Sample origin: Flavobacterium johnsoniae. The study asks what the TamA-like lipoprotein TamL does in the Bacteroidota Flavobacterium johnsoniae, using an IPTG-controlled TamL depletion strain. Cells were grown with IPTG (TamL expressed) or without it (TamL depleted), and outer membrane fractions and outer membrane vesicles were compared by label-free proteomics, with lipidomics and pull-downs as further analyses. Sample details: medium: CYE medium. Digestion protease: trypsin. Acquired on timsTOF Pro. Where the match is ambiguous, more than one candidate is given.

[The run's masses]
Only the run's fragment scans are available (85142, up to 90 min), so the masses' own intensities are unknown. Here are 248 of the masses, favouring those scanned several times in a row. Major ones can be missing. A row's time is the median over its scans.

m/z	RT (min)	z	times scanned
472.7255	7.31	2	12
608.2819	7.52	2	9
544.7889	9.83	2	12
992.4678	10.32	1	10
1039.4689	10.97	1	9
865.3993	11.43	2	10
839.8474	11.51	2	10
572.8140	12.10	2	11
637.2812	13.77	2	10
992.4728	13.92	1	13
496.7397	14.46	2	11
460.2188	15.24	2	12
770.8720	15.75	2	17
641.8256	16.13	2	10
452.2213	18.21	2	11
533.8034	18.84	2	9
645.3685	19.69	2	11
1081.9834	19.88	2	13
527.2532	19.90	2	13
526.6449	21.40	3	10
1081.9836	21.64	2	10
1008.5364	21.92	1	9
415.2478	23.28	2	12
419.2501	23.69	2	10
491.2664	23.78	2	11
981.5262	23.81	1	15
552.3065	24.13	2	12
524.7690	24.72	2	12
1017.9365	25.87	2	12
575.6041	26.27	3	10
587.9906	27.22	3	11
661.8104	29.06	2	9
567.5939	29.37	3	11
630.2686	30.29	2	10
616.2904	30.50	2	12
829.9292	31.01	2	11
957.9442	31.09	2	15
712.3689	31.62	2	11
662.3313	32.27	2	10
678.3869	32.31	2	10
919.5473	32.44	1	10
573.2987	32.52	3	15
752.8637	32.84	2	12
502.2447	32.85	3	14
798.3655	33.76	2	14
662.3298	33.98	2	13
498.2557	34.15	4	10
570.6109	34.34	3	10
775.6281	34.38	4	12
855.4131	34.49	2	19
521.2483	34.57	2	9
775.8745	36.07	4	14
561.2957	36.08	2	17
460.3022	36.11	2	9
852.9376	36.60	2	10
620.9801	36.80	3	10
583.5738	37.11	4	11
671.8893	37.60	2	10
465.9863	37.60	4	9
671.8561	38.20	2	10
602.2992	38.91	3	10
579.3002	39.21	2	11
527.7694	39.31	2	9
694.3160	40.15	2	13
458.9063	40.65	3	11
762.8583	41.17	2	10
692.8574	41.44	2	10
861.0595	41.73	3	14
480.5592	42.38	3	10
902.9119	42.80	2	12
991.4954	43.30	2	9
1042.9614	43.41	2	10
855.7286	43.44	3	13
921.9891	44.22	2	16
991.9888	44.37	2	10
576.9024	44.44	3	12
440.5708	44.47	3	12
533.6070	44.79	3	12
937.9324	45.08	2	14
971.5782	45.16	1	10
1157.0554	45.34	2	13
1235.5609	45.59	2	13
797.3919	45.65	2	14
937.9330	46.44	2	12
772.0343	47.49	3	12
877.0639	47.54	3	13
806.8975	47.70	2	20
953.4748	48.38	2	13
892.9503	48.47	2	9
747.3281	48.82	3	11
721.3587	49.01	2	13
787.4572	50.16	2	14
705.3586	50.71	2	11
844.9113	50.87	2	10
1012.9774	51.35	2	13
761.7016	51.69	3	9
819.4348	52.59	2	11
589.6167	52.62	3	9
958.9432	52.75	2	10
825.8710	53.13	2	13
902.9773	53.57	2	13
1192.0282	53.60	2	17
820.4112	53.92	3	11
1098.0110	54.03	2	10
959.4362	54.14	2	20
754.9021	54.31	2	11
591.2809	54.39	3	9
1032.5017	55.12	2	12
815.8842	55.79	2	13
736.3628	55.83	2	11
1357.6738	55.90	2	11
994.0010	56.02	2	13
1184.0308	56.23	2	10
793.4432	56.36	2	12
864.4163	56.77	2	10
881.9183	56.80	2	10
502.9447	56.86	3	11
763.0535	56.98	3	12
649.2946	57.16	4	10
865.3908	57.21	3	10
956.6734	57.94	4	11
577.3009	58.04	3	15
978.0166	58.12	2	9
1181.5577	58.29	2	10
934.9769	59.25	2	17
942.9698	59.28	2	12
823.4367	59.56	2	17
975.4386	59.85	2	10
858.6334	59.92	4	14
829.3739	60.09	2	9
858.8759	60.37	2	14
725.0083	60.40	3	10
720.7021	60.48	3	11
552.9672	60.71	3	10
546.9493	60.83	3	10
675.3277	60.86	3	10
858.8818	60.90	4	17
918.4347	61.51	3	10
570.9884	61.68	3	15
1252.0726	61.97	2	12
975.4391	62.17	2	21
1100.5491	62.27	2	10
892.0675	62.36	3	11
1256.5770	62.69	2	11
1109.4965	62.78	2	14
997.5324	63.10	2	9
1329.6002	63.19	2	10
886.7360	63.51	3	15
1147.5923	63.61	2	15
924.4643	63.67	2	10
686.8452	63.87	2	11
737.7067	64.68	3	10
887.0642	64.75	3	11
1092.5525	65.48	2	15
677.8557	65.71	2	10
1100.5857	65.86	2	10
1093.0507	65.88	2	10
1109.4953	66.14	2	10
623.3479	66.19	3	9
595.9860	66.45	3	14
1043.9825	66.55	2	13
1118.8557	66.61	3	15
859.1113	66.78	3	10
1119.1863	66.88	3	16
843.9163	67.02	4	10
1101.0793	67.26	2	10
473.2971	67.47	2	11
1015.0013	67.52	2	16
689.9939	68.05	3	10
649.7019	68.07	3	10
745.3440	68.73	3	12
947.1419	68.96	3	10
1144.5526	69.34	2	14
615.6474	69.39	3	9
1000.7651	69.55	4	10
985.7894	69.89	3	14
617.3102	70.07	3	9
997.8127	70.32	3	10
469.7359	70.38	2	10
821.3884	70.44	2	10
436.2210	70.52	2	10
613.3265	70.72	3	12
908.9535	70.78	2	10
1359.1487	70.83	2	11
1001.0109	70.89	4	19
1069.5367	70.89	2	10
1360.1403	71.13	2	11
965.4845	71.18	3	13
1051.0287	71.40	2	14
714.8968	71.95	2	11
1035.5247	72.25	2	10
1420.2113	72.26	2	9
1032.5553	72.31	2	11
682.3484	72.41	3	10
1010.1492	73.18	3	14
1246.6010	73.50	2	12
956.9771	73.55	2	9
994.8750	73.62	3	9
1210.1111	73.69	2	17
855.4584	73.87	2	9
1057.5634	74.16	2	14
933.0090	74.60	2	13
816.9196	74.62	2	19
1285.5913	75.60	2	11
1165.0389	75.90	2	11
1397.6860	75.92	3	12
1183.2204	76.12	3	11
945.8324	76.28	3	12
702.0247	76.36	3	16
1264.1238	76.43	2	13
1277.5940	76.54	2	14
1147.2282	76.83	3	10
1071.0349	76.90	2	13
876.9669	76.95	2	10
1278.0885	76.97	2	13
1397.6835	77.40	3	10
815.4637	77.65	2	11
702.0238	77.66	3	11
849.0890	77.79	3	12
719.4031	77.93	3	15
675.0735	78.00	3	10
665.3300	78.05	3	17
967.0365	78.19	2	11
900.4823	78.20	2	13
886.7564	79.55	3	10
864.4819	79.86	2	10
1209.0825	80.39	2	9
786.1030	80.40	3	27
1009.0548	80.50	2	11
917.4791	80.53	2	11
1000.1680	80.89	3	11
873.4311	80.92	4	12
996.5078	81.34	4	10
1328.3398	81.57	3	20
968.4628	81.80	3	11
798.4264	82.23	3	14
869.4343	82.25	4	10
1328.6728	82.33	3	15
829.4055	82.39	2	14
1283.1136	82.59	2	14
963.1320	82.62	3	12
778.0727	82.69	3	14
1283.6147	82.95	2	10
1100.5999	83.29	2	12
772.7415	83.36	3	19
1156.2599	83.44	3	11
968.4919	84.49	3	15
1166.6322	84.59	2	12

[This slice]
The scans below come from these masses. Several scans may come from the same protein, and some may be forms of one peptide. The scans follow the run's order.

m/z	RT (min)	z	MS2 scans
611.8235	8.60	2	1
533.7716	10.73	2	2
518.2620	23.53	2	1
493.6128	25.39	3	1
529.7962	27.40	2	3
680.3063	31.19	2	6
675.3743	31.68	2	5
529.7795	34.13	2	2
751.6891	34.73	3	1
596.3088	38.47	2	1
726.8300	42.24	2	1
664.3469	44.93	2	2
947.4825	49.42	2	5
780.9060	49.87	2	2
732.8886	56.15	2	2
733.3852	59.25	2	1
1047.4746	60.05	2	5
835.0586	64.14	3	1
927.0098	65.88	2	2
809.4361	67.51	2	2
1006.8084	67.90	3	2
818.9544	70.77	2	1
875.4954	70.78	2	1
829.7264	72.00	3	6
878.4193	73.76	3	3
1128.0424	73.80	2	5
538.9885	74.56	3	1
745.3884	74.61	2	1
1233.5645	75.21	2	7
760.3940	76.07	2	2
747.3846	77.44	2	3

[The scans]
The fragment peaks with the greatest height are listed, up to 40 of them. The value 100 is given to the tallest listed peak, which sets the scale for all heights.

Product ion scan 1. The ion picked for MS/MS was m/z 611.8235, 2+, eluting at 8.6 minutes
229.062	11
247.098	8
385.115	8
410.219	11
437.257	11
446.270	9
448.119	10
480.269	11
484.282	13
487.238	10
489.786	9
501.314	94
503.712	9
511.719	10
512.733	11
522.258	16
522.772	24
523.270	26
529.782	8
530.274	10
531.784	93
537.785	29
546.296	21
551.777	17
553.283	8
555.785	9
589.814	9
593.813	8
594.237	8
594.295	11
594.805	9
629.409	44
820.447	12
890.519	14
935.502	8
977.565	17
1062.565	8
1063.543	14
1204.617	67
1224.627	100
Explained peaks:
- b2-NH3, 229.062
- y7-NH3 2+, 437.257
- y8-H2O 2+, 480.269
- y4-NH3, 484.282
- y4, 501.314
- y9-NH3 2+, 537.785
- y9 2+, 546.296
- b5, 594.237
- y5, 629.409
- y7, 890.519
- y8, 977.565
Putative peptide: MNSNFKPTKR
Conf.: near certain
Other contenders: none
From: TonB-dependent receptor, plug (Fjoh_0252, A5FND7)

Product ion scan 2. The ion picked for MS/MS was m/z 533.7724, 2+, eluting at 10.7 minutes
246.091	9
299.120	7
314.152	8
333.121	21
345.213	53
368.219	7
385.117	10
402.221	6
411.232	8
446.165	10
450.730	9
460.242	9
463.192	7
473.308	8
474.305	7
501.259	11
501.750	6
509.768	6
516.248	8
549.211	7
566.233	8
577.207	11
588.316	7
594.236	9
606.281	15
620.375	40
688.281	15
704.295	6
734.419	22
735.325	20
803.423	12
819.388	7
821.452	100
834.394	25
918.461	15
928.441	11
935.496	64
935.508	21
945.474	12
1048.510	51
Compared with scan 1, this peptide measures about 156.10 Da lighter. Shared peaks include that scan's b5. Shifted by that mass: scan 1's y4 to 345.213 (y3 here), y5 to 473.308 (y4 here), y7 to 734.419 (y6 here), y8 to 821.452 (y7 here).
Explained peaks:
- b2, 246.091
- b3, 333.121
- y3, 345.213
- y7-H2O 2+, 402.221
- y7 2+, 411.232
- internal-NSNF, 463.192
- y4, 473.308
- b5-NH3, 577.207
- b5, 594.236
- y5, 620.375
- y6, 734.419
- b7, 819.388
- y7, 821.452
- y8-NH3, 918.461
- y8, 935.496
Putative peptide: MNSNFKPTK
Conf.: near certain
Other contenders: none
From: TonB-dependent receptor, plug (Fjoh_0252, A5FND7)

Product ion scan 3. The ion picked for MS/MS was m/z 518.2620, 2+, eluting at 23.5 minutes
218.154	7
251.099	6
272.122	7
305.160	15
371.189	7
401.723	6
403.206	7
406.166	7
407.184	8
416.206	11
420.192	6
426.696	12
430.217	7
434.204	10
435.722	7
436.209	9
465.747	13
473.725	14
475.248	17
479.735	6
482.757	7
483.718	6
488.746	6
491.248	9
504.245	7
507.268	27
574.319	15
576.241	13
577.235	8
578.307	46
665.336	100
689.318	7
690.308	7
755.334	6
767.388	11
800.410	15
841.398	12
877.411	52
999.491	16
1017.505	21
Explained peaks:
- internal-T[Dehydrated]TS, 272.122
- b4, 371.189
- y8-H2O 2+, 416.206
- y9-H2O 2+, 465.747
- y4, 507.268
- y5, 578.307
- y6, 665.336
Putative peptide: SVT[Dehydrated]TSAFNAR
Conf.: long shot
Other contenders: SVTT[Dehydrated]SAFNAR (long shot); S[Dehydrated]VTTSAFNAR (long shot)
From: TonB-dependent receptor, plug (Fjoh_0252, A5FND7), if the peptide is right

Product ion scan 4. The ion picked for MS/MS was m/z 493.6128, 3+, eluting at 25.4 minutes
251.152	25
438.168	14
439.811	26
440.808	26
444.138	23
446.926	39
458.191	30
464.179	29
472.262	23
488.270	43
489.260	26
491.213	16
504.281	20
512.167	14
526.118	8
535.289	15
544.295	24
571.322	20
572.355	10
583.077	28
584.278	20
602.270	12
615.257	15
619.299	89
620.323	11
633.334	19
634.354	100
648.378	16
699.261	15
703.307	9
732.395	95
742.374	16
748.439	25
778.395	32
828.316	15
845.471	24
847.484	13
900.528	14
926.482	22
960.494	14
Explained peaks:
- internal-LN[Deamidated]DN, 458.191
- b9 2+, 488.270
- y4, 504.281
- b5, 535.289
- y5-NH3, 602.270
- y5, 619.299
- b6, 634.354
- y6, 732.395
- y7, 845.471
Putative peptide: KYVGSVILN[Deamidated]DNKK
Conf.: toss-up
Other contenders: KYVGSVILNDN[Deamidated]KK (long shot)
From: TonB-dependent receptor, plug (Fjoh_0252, A5FND7), if the peptide is right

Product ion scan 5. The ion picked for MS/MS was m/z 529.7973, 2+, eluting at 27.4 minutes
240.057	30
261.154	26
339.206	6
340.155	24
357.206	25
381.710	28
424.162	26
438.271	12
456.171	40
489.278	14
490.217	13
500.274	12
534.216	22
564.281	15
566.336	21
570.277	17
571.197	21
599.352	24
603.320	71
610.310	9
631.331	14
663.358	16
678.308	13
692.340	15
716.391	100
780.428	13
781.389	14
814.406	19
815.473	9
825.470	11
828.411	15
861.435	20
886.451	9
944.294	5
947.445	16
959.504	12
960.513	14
Explained peaks:
- y2, 261.154
- b5-H2O, 438.271
- y4, 490.217
- y5, 603.320
- y6, 716.391
- b8-H2O, 780.428
- y7, 815.473
- y9, 959.504
- y9 M+1, 960.513
Putative peptide: VGSVILNDNK
Conf.: near certain
Other contenders: none
From: TonB-dependent receptor, plug (Fjoh_0252, A5FND7)

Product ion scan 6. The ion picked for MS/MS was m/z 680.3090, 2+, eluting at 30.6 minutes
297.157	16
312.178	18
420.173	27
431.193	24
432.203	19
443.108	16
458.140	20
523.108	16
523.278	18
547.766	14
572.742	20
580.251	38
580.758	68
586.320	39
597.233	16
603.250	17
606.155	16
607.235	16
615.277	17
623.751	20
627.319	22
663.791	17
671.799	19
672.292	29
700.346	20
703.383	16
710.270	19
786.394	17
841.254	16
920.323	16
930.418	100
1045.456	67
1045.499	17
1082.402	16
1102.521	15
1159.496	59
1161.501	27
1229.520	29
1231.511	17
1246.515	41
Explained peaks:
- b3-H2O, 297.157
- y9 2+, 580.251
- y4, 586.320
- p-NH3 2+, 671.799
- b8-NH3, 920.323
- y7, 930.418
- y8, 1045.456
- y9, 1159.496
- y10-NH3, 1229.520
- y10, 1246.515
Putative peptide: ISNDNDN[Deamidated]YLYK
Conf.: likely
Other contenders: ISNDN[Deamidated]DNYLYK (long shot)
From: TonB-dependent receptor, plug (Fjoh_0252, A5FND7)

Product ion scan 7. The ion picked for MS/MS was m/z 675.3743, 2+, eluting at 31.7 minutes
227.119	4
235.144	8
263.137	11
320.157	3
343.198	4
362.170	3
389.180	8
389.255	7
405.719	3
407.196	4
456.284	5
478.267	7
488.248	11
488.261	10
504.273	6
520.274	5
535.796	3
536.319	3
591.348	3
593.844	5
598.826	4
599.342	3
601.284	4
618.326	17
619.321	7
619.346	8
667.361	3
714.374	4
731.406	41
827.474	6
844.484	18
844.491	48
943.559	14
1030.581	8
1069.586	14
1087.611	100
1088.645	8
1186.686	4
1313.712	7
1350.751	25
Explained peaks:
- a2, 235.144
- b2, 263.137
- b3, 320.157
- internal-VGSV, 343.198
- b4-H2O, 389.180
- y3, 389.255
- b4, 407.196
- b5-H2O, 488.248
- y4, 504.273
- y10-NH3 2+, 535.796
- a6, 591.348
- y11 2+, 593.844
- y5-NH3, 601.284
- y5, 618.326
- b6, 619.346
- y6-NH3, 714.374
- y6, 731.406
- y7-NH3, 827.474
- y7, 844.491
- y8, 943.559
- y9, 1030.581
- y10-H2O, 1069.586
- y10, 1087.611
- y11, 1186.686
Putative peptide: YVGSVILNDNKK
Conf.: near certain
Other contenders: none
From: TonB-dependent receptor, plug (Fjoh_0252, A5FND7)

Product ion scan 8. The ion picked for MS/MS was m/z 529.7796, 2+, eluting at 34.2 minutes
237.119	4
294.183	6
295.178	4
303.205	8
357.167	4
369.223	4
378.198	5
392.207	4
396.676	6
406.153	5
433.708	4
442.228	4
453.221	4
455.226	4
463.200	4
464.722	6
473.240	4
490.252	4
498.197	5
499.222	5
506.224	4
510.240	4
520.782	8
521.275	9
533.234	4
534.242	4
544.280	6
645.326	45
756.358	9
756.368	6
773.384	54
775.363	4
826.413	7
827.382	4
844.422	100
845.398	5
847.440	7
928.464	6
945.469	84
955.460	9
Explained peaks:
- y2, 294.183
- y8-NH3 2+, 464.722
- y8 2+, 473.240
- internal-TSYF, 499.222
- y4, 544.280
- y5, 645.326
- y6-NH3, 756.358
- y6, 773.384
- y7-H2O, 826.413
- y7, 844.422
- y8, 945.469
Putative peptide: LTAQTSYFK
Conf.: near certain
Other contenders: none
From: TonB-dependent siderophore receptor (Fjoh_3320, A5FEN2)

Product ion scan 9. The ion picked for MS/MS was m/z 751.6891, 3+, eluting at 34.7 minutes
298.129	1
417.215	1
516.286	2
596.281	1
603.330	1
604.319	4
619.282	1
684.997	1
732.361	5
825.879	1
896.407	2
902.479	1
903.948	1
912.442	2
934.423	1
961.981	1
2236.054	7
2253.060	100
Explained peaks:
- y4, 417.215
- y5, 516.286
- b10 2+, 596.281
- y6, 603.330
- y7, 732.361
- b14 2+, 825.879
- y9, 902.479
- y16 2+, 912.442
- y17 2+, 961.981
- p, 2253.060
Putative peptide: NSEVKDKNFEC[Carbamidomethyl]GIESVGNAR
Conf.: very likely
Other contenders: none
From: NADH-quinone oxidoreductase subunit A (nuoA, A5FKJ0)

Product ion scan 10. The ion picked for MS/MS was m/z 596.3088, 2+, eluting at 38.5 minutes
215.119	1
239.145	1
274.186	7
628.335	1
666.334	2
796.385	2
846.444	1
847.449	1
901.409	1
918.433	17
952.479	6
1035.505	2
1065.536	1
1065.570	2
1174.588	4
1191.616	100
Explained peaks:
- y2, 274.186
- b8-NH3, 901.409
- b8, 918.433
- y9, 1035.505
- p, 1191.616
Putative peptide: RAEGIEFDVR
Conf.: toss-up
Other contenders: none
From: TonB-dependent siderophore receptor (Fjoh_3320, A5FEN2), if the peptide is right

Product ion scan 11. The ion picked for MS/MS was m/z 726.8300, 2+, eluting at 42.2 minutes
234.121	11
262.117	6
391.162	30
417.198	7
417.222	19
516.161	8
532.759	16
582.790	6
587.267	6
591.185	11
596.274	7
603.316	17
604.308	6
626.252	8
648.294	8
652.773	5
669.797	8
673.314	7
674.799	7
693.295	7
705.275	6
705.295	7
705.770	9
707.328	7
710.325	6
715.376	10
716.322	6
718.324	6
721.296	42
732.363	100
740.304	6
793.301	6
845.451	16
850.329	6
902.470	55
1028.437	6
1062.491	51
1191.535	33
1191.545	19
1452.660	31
Against scan 9, this peptide measures about 800.40 Da lighter. The peaks in common include scan 9's y4, y6, y7 and y9.
Explained peaks:
- a2, 234.121
- b2, 262.117
- b3, 391.162
- y4, 417.222
- y11-H2O 2+, 587.267
- b5-NH3, 591.185
- y11 2+, 596.274
- y6, 603.316
- y12 2+, 669.797
- p-NH3 2+, 718.324
- b6, 721.296
- y7, 732.363
- y8, 845.451
- b7, 850.329
- y9, 902.470
- y10, 1062.491
- y11, 1191.545
- p, 1452.660
Putative peptide: NFEC[Carbamidomethyl]GIESVGNAR
Conf.: near certain
Other contenders: none
From: NADH-quinone oxidoreductase subunit A (nuoA, A5FKJ0)

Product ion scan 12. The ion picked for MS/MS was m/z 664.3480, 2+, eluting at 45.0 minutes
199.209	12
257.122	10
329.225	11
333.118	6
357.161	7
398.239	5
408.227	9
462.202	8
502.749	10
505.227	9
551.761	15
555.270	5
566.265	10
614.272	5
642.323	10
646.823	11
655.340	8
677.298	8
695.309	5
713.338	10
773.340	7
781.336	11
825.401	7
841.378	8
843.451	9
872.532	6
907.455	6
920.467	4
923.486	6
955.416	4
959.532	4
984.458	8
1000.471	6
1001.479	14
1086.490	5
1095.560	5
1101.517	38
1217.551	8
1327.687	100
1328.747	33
Explained peaks:
- y3, 408.227
- y5, 642.323
- p-H2O 2+, 655.340
- b8, 920.467
- y8, 1000.471
- y9, 1101.517
- p, 1327.687
Putative peptide: IITDDKSFFNK
Conf.: very likely
Other contenders: none
From: Chain length determinant protein (Fjoh_1029, A5FL56)

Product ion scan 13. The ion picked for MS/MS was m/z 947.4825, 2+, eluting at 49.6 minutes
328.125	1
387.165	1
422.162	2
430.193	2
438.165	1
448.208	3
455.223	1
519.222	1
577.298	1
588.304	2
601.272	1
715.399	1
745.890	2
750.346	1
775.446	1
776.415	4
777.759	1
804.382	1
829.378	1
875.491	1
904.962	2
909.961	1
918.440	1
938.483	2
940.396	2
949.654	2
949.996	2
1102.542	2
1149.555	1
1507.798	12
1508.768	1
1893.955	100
Explained peaks:
- b4, 387.165
- y4-H2O, 430.193
- y4, 448.208
- y14-NH3 2+, 745.890
- y7, 776.415
- y8, 875.491
- b9, 918.440
- p-H2O 2+, 938.483
Putative peptide: SNNAPISYATVSLKEN[Deamidated]GK
Conf.: likely
Other contenders: none
From: TonB-dependent receptor, plug (Fjoh_0252, A5FND7), if the peptide is right

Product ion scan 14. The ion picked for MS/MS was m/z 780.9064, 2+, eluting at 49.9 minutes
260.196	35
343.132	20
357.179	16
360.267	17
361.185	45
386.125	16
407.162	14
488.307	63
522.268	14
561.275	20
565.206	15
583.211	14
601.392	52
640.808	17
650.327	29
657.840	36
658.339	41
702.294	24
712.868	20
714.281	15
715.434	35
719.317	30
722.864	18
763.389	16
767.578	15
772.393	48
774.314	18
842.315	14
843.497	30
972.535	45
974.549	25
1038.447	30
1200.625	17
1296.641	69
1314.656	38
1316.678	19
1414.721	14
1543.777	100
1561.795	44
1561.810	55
Explained peaks:
- y2, 260.196
- internal-NLE, 357.179
- b3, 361.185
- y4, 488.307
- y5, 601.392
- y11 2+, 657.840
- y11 2+ M+1, 658.339
- y6, 715.434
- p-NH3 2+, 772.393
- y7, 843.497
- y8, 972.535
- y10, 1200.625
- y11-H2O, 1296.641
- y11, 1314.656
- b12, 1414.721
Putative peptide: FVNNNEQNLEVLK
Conf.: near certain
Other contenders: none
From: Chain length determinant protein (Fjoh_1029, A5FL56)

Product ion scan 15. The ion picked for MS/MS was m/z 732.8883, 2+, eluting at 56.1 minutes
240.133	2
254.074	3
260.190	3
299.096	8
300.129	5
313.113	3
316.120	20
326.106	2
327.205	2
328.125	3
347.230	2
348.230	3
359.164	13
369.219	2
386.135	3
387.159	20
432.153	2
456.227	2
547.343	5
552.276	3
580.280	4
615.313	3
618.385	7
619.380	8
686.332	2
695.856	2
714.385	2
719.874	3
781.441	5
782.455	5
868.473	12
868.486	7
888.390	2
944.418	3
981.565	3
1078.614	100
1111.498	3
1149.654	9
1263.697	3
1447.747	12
Explained peaks:
- b3-NH3, 299.096
- internal-NNA, 300.129
- b3, 316.120
- y3, 347.230
- b4, 387.159
- y5, 547.343
- b6-NH3, 580.280
- y6, 618.385
- y7, 781.441
- y8, 868.473
- y9, 981.565
- y10, 1078.614
- y11, 1149.654
- y12, 1263.697
Putative peptide: SNNAPISYATVSIK
Conf.: toss-up
Other contenders: SNNAPISYATVSLK (toss-up)
From: TonB-dependent receptor, plug (Fjoh_0252, A5FND7)

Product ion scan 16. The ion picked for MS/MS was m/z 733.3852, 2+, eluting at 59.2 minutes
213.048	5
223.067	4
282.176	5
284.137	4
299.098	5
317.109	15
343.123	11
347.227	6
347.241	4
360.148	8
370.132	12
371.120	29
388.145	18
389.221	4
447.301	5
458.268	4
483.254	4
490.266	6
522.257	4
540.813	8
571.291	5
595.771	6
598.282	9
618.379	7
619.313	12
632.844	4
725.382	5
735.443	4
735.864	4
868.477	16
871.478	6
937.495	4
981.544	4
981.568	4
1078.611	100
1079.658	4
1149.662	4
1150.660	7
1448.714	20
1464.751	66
Explained peaks:
- b3-H2O, 299.098
- b3, 317.109
- y3, 347.227
- a4, 360.148
- b4-H2O, 370.132
- b4-NH3, 371.120
- b4, 388.145
- b6, 598.282
- y6, 618.379
- y8, 868.477
- y9, 981.568
- y10, 1078.611
- y11, 1149.662
Putative peptide: SN[Deamidated]NAPISYATVSIK
Conf.: toss-up
Other contenders: SNN[Deamidated]APISYATVSIK (long shot); SNN[Deamidated]APISYATVSLK (long shot)
From: TonB-dependent receptor, plug (Fjoh_0252, A5FND7)

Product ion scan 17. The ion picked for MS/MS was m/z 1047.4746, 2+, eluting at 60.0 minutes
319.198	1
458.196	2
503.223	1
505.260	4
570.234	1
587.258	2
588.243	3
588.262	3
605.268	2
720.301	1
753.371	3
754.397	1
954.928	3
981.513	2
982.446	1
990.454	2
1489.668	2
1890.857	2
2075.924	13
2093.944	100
Explained peaks:
- y3, 319.198
- b5, 458.196
- y5, 505.260
- b6-H2O, 587.258
- b6-NH3, 588.243
- b6, 605.268
- b7, 720.301
- y7, 753.371
- y19 2+, 954.928
- y20 2+, 990.454
- y15, 1489.668
- y19-H2O, 1890.857
- p, 2093.944
Putative peptide: NANTGFN[Deamidated]GSYSGGITFGETAK
Conf.: very likely
Other contenders: none
From: TonB-dependent receptor, plug (Fjoh_0252, A5FND7)

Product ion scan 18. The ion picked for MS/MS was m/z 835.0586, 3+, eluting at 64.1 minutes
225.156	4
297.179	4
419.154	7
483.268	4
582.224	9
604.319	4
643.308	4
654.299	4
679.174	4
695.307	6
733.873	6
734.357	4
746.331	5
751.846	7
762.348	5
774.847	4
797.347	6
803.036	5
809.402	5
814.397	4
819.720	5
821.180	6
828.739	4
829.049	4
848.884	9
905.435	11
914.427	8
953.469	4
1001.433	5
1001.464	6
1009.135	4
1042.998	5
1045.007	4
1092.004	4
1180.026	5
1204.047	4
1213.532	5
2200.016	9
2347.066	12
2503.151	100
Explained peaks:
- b4, 419.154
- b5, 582.224
- b6, 695.307
- b13 2+, 751.846
- p-H2O 3+, 829.049
- y7, 914.427
- y8, 1001.464
- y17 2+, 1042.998
- y18-NH3 2+, 1092.004
- y18, 2200.016
- y19, 2347.066
- p, 2503.151
Putative peptide: VGM[Oxidation]DYLINDHNTLSFYTNQNK
Conf.: very likely
Other contenders: none
From: TonB-dependent receptor, plug (Fjoh_0252, A5FND7)

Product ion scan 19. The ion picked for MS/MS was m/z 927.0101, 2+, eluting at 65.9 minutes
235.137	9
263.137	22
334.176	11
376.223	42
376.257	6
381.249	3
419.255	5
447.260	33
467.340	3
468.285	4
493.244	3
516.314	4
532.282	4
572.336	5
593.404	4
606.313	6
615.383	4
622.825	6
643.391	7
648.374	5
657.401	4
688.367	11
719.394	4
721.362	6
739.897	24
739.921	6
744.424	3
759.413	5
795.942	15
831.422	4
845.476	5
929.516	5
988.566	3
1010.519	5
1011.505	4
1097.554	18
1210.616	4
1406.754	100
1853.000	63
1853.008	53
Explained peaks:
- b2, 263.137
- b3, 376.223
- y3, 376.257
- internal-VIAP, 381.249
- b4, 447.260
- y5, 606.313
- a6, 615.383
- b6, 643.391
- internal-PVISYQ, 688.367
- y6, 719.394
- y14 2+, 795.942
- y15 2+, 845.476
- b9-H2O, 988.566
- y8, 1010.519
- y9, 1097.554
- y10, 1210.616
- y12, 1406.754
- p, 1853.008
Putative peptide: YVIAPVISYQIDDKTK
Conf.: near certain
Other contenders: none
From: TonB-dependent siderophore receptor (Fjoh_3320, A5FEN2)

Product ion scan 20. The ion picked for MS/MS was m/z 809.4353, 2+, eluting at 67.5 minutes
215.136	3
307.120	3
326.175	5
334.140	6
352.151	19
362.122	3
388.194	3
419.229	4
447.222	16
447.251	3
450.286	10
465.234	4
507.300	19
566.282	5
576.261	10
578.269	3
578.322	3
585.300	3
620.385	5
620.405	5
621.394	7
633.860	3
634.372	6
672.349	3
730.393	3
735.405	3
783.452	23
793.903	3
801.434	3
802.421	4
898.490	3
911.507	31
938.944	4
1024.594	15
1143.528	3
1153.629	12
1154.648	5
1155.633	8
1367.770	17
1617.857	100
Explained peaks:
- b3-H2O, 334.140
- b3, 352.151
- b4-H2O, 447.222
- y3, 450.286
- b4, 465.234
- y4, 507.300
- b5-H2O, 576.261
- y5, 620.385
- y10 2+, 633.860
- y6, 783.452
- y7, 911.507
- y8, 1024.594
- y9, 1153.629
- y11, 1367.770
- p, 1617.857
Putative peptide: SYTIEIQYIGFRK
Conf.: near certain
Other contenders: none
From: TonB-dependent receptor, plug (Fjoh_0252, A5FND7)

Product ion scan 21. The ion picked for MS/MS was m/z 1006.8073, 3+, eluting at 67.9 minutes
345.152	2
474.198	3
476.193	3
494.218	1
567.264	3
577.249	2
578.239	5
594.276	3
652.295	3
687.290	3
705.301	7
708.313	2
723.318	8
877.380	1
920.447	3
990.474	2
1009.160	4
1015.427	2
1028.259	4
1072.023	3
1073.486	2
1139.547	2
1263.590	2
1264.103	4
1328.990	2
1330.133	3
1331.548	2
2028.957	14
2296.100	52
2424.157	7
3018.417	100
Explained peaks:
- b3-H2O, 345.152
- b4-H2O, 476.193
- b5-H2O, 577.249
- b5-NH3, 578.239
- b6-H2O, 705.301
- b6, 723.318
- b8, 877.380
- b9, 990.474
- y20-H2O 2+, 1139.547
- y17, 2028.957
- y20, 2296.100
- y21, 2424.157
- p, 3018.417
Putative peptide: NFTMTQPGLPDTNIQDHSGYLQFEHK
Conf.: toss-up
Other contenders: none
From: TonB-dependent siderophore receptor (Fjoh_3320, A5FEN2), if the peptide is right

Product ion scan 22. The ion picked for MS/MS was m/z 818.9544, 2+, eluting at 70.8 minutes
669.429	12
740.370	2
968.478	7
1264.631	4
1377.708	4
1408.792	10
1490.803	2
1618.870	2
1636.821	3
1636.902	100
Explained peaks:
- y6, 669.429
- b7, 740.370
- b9, 968.478
- b12, 1264.631
- b13, 1377.708
- y13, 1408.792
- b14, 1490.803
- p, 1636.902
Putative peptide: IDGRPSNIDPAQLLK
Conf.: very likely
Other contenders: none
From: TonB-dependent receptor, plug (Fjoh_0252, A5FND7)

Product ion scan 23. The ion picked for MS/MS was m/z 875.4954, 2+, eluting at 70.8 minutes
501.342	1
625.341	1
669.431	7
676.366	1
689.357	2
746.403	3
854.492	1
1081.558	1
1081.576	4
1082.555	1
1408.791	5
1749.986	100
Relative to scan 22, the neutral mass is about 113.08 Da heavier. Shared peaks include scan 22's y6 and y13. Shifted by that mass: scan 22's b9 to 1081.558 (b10 here).
Explained peaks:
- y4, 501.342
- b12 2+, 625.341
- y6, 669.431
- b13 2+, 689.357
- b10, 1081.558
- y10-NH3, 1081.576
- b10 M+1, 1082.555
- y13, 1408.791
- p, 1749.986
Putative peptide: LIDGRPSNIDPAQLLK
Conf.: very likely
Other contenders: none
From: TonB-dependent receptor, plug (Fjoh_0252, A5FND7)

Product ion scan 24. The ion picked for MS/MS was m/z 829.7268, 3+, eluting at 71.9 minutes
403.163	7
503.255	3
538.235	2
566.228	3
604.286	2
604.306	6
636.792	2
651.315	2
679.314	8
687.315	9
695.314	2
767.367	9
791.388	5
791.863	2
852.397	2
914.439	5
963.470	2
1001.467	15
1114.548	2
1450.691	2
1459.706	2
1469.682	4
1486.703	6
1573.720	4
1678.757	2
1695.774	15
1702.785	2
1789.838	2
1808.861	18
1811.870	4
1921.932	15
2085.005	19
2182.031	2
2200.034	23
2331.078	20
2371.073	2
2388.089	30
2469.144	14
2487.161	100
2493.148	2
Against scan 18, the neutral mass is about 16.00 Da lighter. The peaks in common include that scan's y7, y8 and y18. Moved by the same mass: scan 18's b4 to 403.163, b5 to 566.228, b6 to 679.314, y19 to 2331.078.
Explained peaks:
- b4, 403.163
- y4, 503.255
- a5, 538.235
- b5, 566.228
- y5, 604.306
- b11 2+, 636.792
- a6, 651.315
- b6, 679.314
- b12 2+, 687.315
- y6, 767.367
- b15-NH3 2+, 852.397
- y7, 914.439
- y8, 1001.467
- y9, 1114.548
- b13-NH3, 1469.682
- b13, 1486.703
- b14, 1573.720
- y14-NH3, 1678.757
- y14, 1695.774
- b15-H2O, 1702.785
- y15, 1808.861
- y16, 1921.932
- y17, 2085.005
- y18-H2O, 2182.031
- y18, 2200.034
- y19, 2331.078
- y20-NH3, 2371.073
- y20, 2388.089
- p, 2487.161
Putative peptide: VGMDYLINDHNTLSFYTNQNK
Conf.: near certain
Other contenders: none
From: TonB-dependent receptor, plug (Fjoh_0252, A5FND7)

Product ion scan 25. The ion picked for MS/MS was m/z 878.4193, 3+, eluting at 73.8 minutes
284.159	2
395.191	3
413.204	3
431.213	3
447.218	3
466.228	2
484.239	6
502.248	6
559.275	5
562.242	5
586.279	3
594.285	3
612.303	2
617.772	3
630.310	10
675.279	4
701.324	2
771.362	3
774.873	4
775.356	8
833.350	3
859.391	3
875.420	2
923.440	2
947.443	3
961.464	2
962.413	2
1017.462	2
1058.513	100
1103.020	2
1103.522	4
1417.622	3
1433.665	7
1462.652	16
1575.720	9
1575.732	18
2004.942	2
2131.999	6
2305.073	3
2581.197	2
Explained peaks:
- internal-PSV, 284.159
- b4-H2O, 413.204
- b4, 431.213
- y4, 447.218
- b5-H2O, 484.239
- b5, 502.248
- b6, 559.275
- y5, 562.242
- b7-H2O, 612.303
- b7, 630.310
- y7, 775.356
- b10, 875.420
- y17 2+, 923.440
- y9, 961.464
- y10, 1058.513
- b12, 1103.522
- b15, 1462.652
- b16, 1575.732
- y21, 2131.999
Putative peptide: DLTTAGASASDIMNNIPSVNVDQDGK
Conf.: near certain
Other contenders: none
From: TonB-dependent receptor, plug (Fjoh_0252, A5FND7)

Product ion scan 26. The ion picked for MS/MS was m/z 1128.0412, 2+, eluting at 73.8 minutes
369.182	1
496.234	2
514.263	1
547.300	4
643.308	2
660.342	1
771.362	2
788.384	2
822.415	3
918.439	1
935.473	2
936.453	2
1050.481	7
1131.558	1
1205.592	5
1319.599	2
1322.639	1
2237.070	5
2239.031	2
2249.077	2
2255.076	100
Explained peaks:
- b5-NH3, 496.234
- y4, 547.300
- b6-NH3, 643.308
- b6, 660.342
- b7-NH3, 771.362
- b7, 788.384
- y7, 822.415
- b8-NH3, 918.439
- b8, 935.473
- y8, 936.453
- b9, 1050.481
- y11, 1205.592
- p, 2255.076
Putative peptide: QEGVVFQFDPATNTSSPFQR
Conf.: very likely
Other contenders: none
From: TonB-dependent receptor, plug (Fjoh_0252, A5FND7)

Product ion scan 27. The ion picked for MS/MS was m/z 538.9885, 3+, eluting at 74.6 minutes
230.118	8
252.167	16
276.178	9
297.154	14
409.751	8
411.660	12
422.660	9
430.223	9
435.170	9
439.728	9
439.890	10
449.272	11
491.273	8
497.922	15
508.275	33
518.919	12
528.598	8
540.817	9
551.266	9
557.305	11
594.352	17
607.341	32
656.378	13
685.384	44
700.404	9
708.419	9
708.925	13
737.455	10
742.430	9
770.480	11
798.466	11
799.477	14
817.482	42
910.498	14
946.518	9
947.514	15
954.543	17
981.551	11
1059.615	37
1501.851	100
Explained peaks:
- b3-H2O, 297.154
- y4, 508.275
- y10 2+, 594.352
- y5, 607.341
- y13-H2O 2+, 742.430
- b7, 798.466
- y7, 817.482
- y8, 946.518
- y13, 1501.851
Putative peptide: ISNIKIEPIVDVFK
Conf.: near certain
Other contenders: none
From: Chain length determinant protein (Fjoh_1029, A5FL56)

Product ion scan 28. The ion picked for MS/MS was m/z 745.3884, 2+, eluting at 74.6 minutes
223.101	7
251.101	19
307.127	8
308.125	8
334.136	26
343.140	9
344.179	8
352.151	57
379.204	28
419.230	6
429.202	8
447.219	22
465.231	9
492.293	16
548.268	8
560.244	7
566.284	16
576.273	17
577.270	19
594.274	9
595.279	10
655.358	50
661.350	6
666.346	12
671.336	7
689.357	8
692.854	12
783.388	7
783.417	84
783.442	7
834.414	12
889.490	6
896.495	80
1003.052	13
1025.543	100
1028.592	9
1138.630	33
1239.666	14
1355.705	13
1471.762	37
Relative to scan 20, this peptide measures about 128.09 Da lighter. The peaks in common include that scan's b3 and b4. Shifted by that mass: scan 20's y4 to 379.204 (y3 here), y5 to 492.293 (y4 here), y6 to 655.358 (y5 here), y7 to 783.417 (y6 here), y8 to 896.495 (y7 here).
Explained peaks:
- b2, 251.101
- b3-H2O, 334.136
- internal-TIE, 344.179
- b3, 352.151
- y3, 379.204
- b4-H2O, 447.219
- b4, 465.231
- y4, 492.293
- a5, 566.284
- b5-H2O, 576.273
- b5, 594.274
- y5, 655.358
- b6-H2O, 689.357
- y11-H2O 2+, 692.854
- y6, 783.417
- y7, 896.495
- y8, 1025.543
- y9, 1138.630
- y10, 1239.666
Putative peptide: SYTIEIQYIGFR
Conf.: near certain
Other contenders: none
From: TonB-dependent receptor, plug (Fjoh_0252, A5FND7)

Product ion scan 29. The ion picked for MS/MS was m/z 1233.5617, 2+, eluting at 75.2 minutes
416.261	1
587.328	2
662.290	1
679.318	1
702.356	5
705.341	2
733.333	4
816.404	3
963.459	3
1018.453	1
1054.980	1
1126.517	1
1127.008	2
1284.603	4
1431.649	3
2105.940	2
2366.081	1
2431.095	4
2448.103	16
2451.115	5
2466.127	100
Explained peaks:
- y3, 416.261
- y5, 587.328
- b6-NH3, 662.290
- b6, 679.318
- y6, 702.356
- b7-NH3, 733.333
- y7, 816.404
- y8, 963.459
- b10-NH3, 1018.453
- y9, 1126.517
- y20 2+, 1127.008
- y11, 1284.603
- y12, 1431.649
- y19, 2105.940
- p, 2466.127
Putative peptide: VNFFGNAGNNFGTYFNN[Deamidated]GNIQR
Conf.: very likely
Other contenders: none
From: TonB-dependent receptor, plug (Fjoh_0252, A5FND7)

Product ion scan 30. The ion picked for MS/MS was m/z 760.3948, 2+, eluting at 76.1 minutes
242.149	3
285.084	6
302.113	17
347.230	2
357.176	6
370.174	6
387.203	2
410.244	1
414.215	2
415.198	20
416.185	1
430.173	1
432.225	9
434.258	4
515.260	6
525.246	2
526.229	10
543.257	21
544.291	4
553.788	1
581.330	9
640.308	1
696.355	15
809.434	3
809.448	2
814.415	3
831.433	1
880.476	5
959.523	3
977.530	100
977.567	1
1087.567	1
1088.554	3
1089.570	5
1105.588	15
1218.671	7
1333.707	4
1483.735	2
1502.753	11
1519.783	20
Explained peaks:
- internal-IQ, 242.149
- b2, 302.113
- y3, 347.230
- internal-DIQ, 357.176
- a3, 387.203
- b3, 415.198
- y8-NH3 2+, 432.225
- y4, 434.258
- a4, 515.260
- b4-H2O, 525.246
- b4-NH3, 526.229
- b4, 543.257
- y10-H2O 2+, 544.291
- y5, 581.330
- b5, 640.308
- y6, 696.355
- y7, 809.434
- y8, 880.476
- y9-H2O, 959.523
- y9, 977.530
- y10-NH3, 1088.554
- y10, 1105.588
- y11, 1218.671
- y12, 1333.707
- p, 1519.783
Putative peptide: WDIQPAIDFSSIK
Conf.: near certain
Other contenders: none
From: TonB-dependent receptor, plug (Fjoh_0252, A5FND7)

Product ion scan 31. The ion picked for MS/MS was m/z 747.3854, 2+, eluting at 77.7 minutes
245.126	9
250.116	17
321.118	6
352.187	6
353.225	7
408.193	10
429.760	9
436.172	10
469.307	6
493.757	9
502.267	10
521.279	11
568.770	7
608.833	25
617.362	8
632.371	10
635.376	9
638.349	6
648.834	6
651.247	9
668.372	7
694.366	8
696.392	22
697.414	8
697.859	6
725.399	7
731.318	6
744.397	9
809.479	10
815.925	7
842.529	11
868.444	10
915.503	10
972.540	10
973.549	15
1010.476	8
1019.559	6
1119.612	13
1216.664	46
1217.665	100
Explained peaks:
- a2, 250.116
- internal-YPF, 408.193
- internal-PFYI, 521.279
- y10 2+, 608.833
- y6, 696.392
- y7, 809.479
- y8, 972.540
- y9, 1119.612
- y10, 1216.664
Putative peptide: NYPFYIITFSTK
Conf.: very likely
Other contenders: none
From: Chain length determinant protein (Fjoh_1029, A5FL56)

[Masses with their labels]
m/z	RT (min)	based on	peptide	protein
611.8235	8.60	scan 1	MNSNFKPTKR	TonB-dependent receptor, plug (A5FND7)
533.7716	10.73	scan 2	MNSNFKPTK	TonB-dependent receptor, plug (A5FND7)
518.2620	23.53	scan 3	SVT[Dehydrated]TSAFNAR (only a guess)	TonB-dependent receptor, plug (A5FND7), if the peptide is right
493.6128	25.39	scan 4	KYVGSVILN[Deamidated]DNKK (uncertain)	TonB-dependent receptor, plug (A5FND7), if the peptide is right
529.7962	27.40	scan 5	VGSVILNDNK	TonB-dependent receptor, plug (A5FND7)
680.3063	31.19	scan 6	ISNDNDN[Deamidated]YLYK (site uncertain)	TonB-dependent receptor, plug (A5FND7)
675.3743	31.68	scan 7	YVGSVILNDNKK	TonB-dependent receptor, plug (A5FND7)
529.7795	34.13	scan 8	LTAQTSYFK	TonB-dependent siderophore receptor (A5FEN2)
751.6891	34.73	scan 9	NSEVKDKNFEC[Carbamidomethyl]GIESVGNAR	nuoA
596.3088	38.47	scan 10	RAEGIEFDVR (uncertain)	TonB-dependent siderophore receptor (A5FEN2), if the peptide is right
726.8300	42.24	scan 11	NFEC[Carbamidomethyl]GIESVGNAR	nuoA
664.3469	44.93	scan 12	IITDDKSFFNK	Chain length determinant protein (A5FL56)
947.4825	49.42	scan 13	SNNAPISYATVSLKEN[Deamidated]GK (uncertain)	TonB-dependent receptor, plug (A5FND7), if the peptide is right
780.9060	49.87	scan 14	FVNNNEQNLEVLK	Chain length determinant protein (A5FL56)
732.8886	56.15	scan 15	SNNAPISYATVSIK (I or L uncertain)	TonB-dependent receptor, plug (A5FND7)
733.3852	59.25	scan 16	SN[Deamidated]NAPISYATVSIK (site uncertain)	TonB-dependent receptor, plug (A5FND7)
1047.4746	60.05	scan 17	NANTGFN[Deamidated]GSYSGGITFGETAK	TonB-dependent receptor, plug (A5FND7)
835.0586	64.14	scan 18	VGM[Oxidation]DYLINDHNTLSFYTNQNK	TonB-dependent receptor, plug (A5FND7)
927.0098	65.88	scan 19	YVIAPVISYQIDDKTK	TonB-dependent siderophore receptor (A5FEN2)
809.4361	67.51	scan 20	SYTIEIQYIGFRK	TonB-dependent receptor, plug (A5FND7)
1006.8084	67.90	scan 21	NFTMTQPGLPDTNIQDHSGYLQFEHK (uncertain)	TonB-dependent siderophore receptor (A5FEN2), if the peptide is right
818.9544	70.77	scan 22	IDGRPSNIDPAQLLK	TonB-dependent receptor, plug (A5FND7)
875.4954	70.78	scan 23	LIDGRPSNIDPAQLLK	TonB-dependent receptor, plug (A5FND7)
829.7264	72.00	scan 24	VGMDYLINDHNTLSFYTNQNK	TonB-dependent receptor, plug (A5FND7)
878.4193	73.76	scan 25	DLTTAGASASDIMNNIPSVNVDQDGK	TonB-dependent receptor, plug (A5FND7)
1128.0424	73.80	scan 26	QEGVVFQFDPATNTSSPFQR	TonB-dependent receptor, plug (A5FND7)
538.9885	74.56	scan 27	ISNIKIEPIVDVFK	Chain length determinant protein (A5FL56)
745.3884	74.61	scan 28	SYTIEIQYIGFR	TonB-dependent receptor, plug (A5FND7)
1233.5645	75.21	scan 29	VNFFGNAGNNFGTYFNN[Deamidated]GNIQR	TonB-dependent receptor, plug (A5FND7)
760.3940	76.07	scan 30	WDIQPAIDFSSIK	TonB-dependent receptor, plug (A5FND7)
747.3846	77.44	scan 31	NYPFYIITFSTK	Chain length determinant protein (A5FL56)

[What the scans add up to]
- Scans 1, 2, 5, 6, 7, 15, 16, 17, 18, 20, 22, 23, 24, 25, 26, 28, 29 and 30: 16 peptides of TonB-dependent receptor, plug (Fjoh_0252, A5FND7). These scans cover residues 33-46, 72-96, 137-162, 174-189, 225-245, 259-280, 291-322, 645-677 and 688-697 of its 805 residues. Scans 3, 4 and 13 may belong here too.
- Scans 8 and 19: 2 peptides of TonB-dependent siderophore receptor (Fjoh_3320, A5FEN2). These scans cover residues 300-315 and 381-389 of its 807 residues. Scans 10 and 21 may belong here too.
- Scans 9 and 11: 2 peptides of NADH-quinone oxidoreductase subunit A (nuoA, A5FKJ0). These scans cover residues 37-56 of its 121 residues.
- Scans 12, 14, 27 and 31: 4 peptides of Chain length determinant protein (Fjoh_1029, A5FL56). These scans cover residues 96-106, 115-141 and 160-171 of its 325 residues.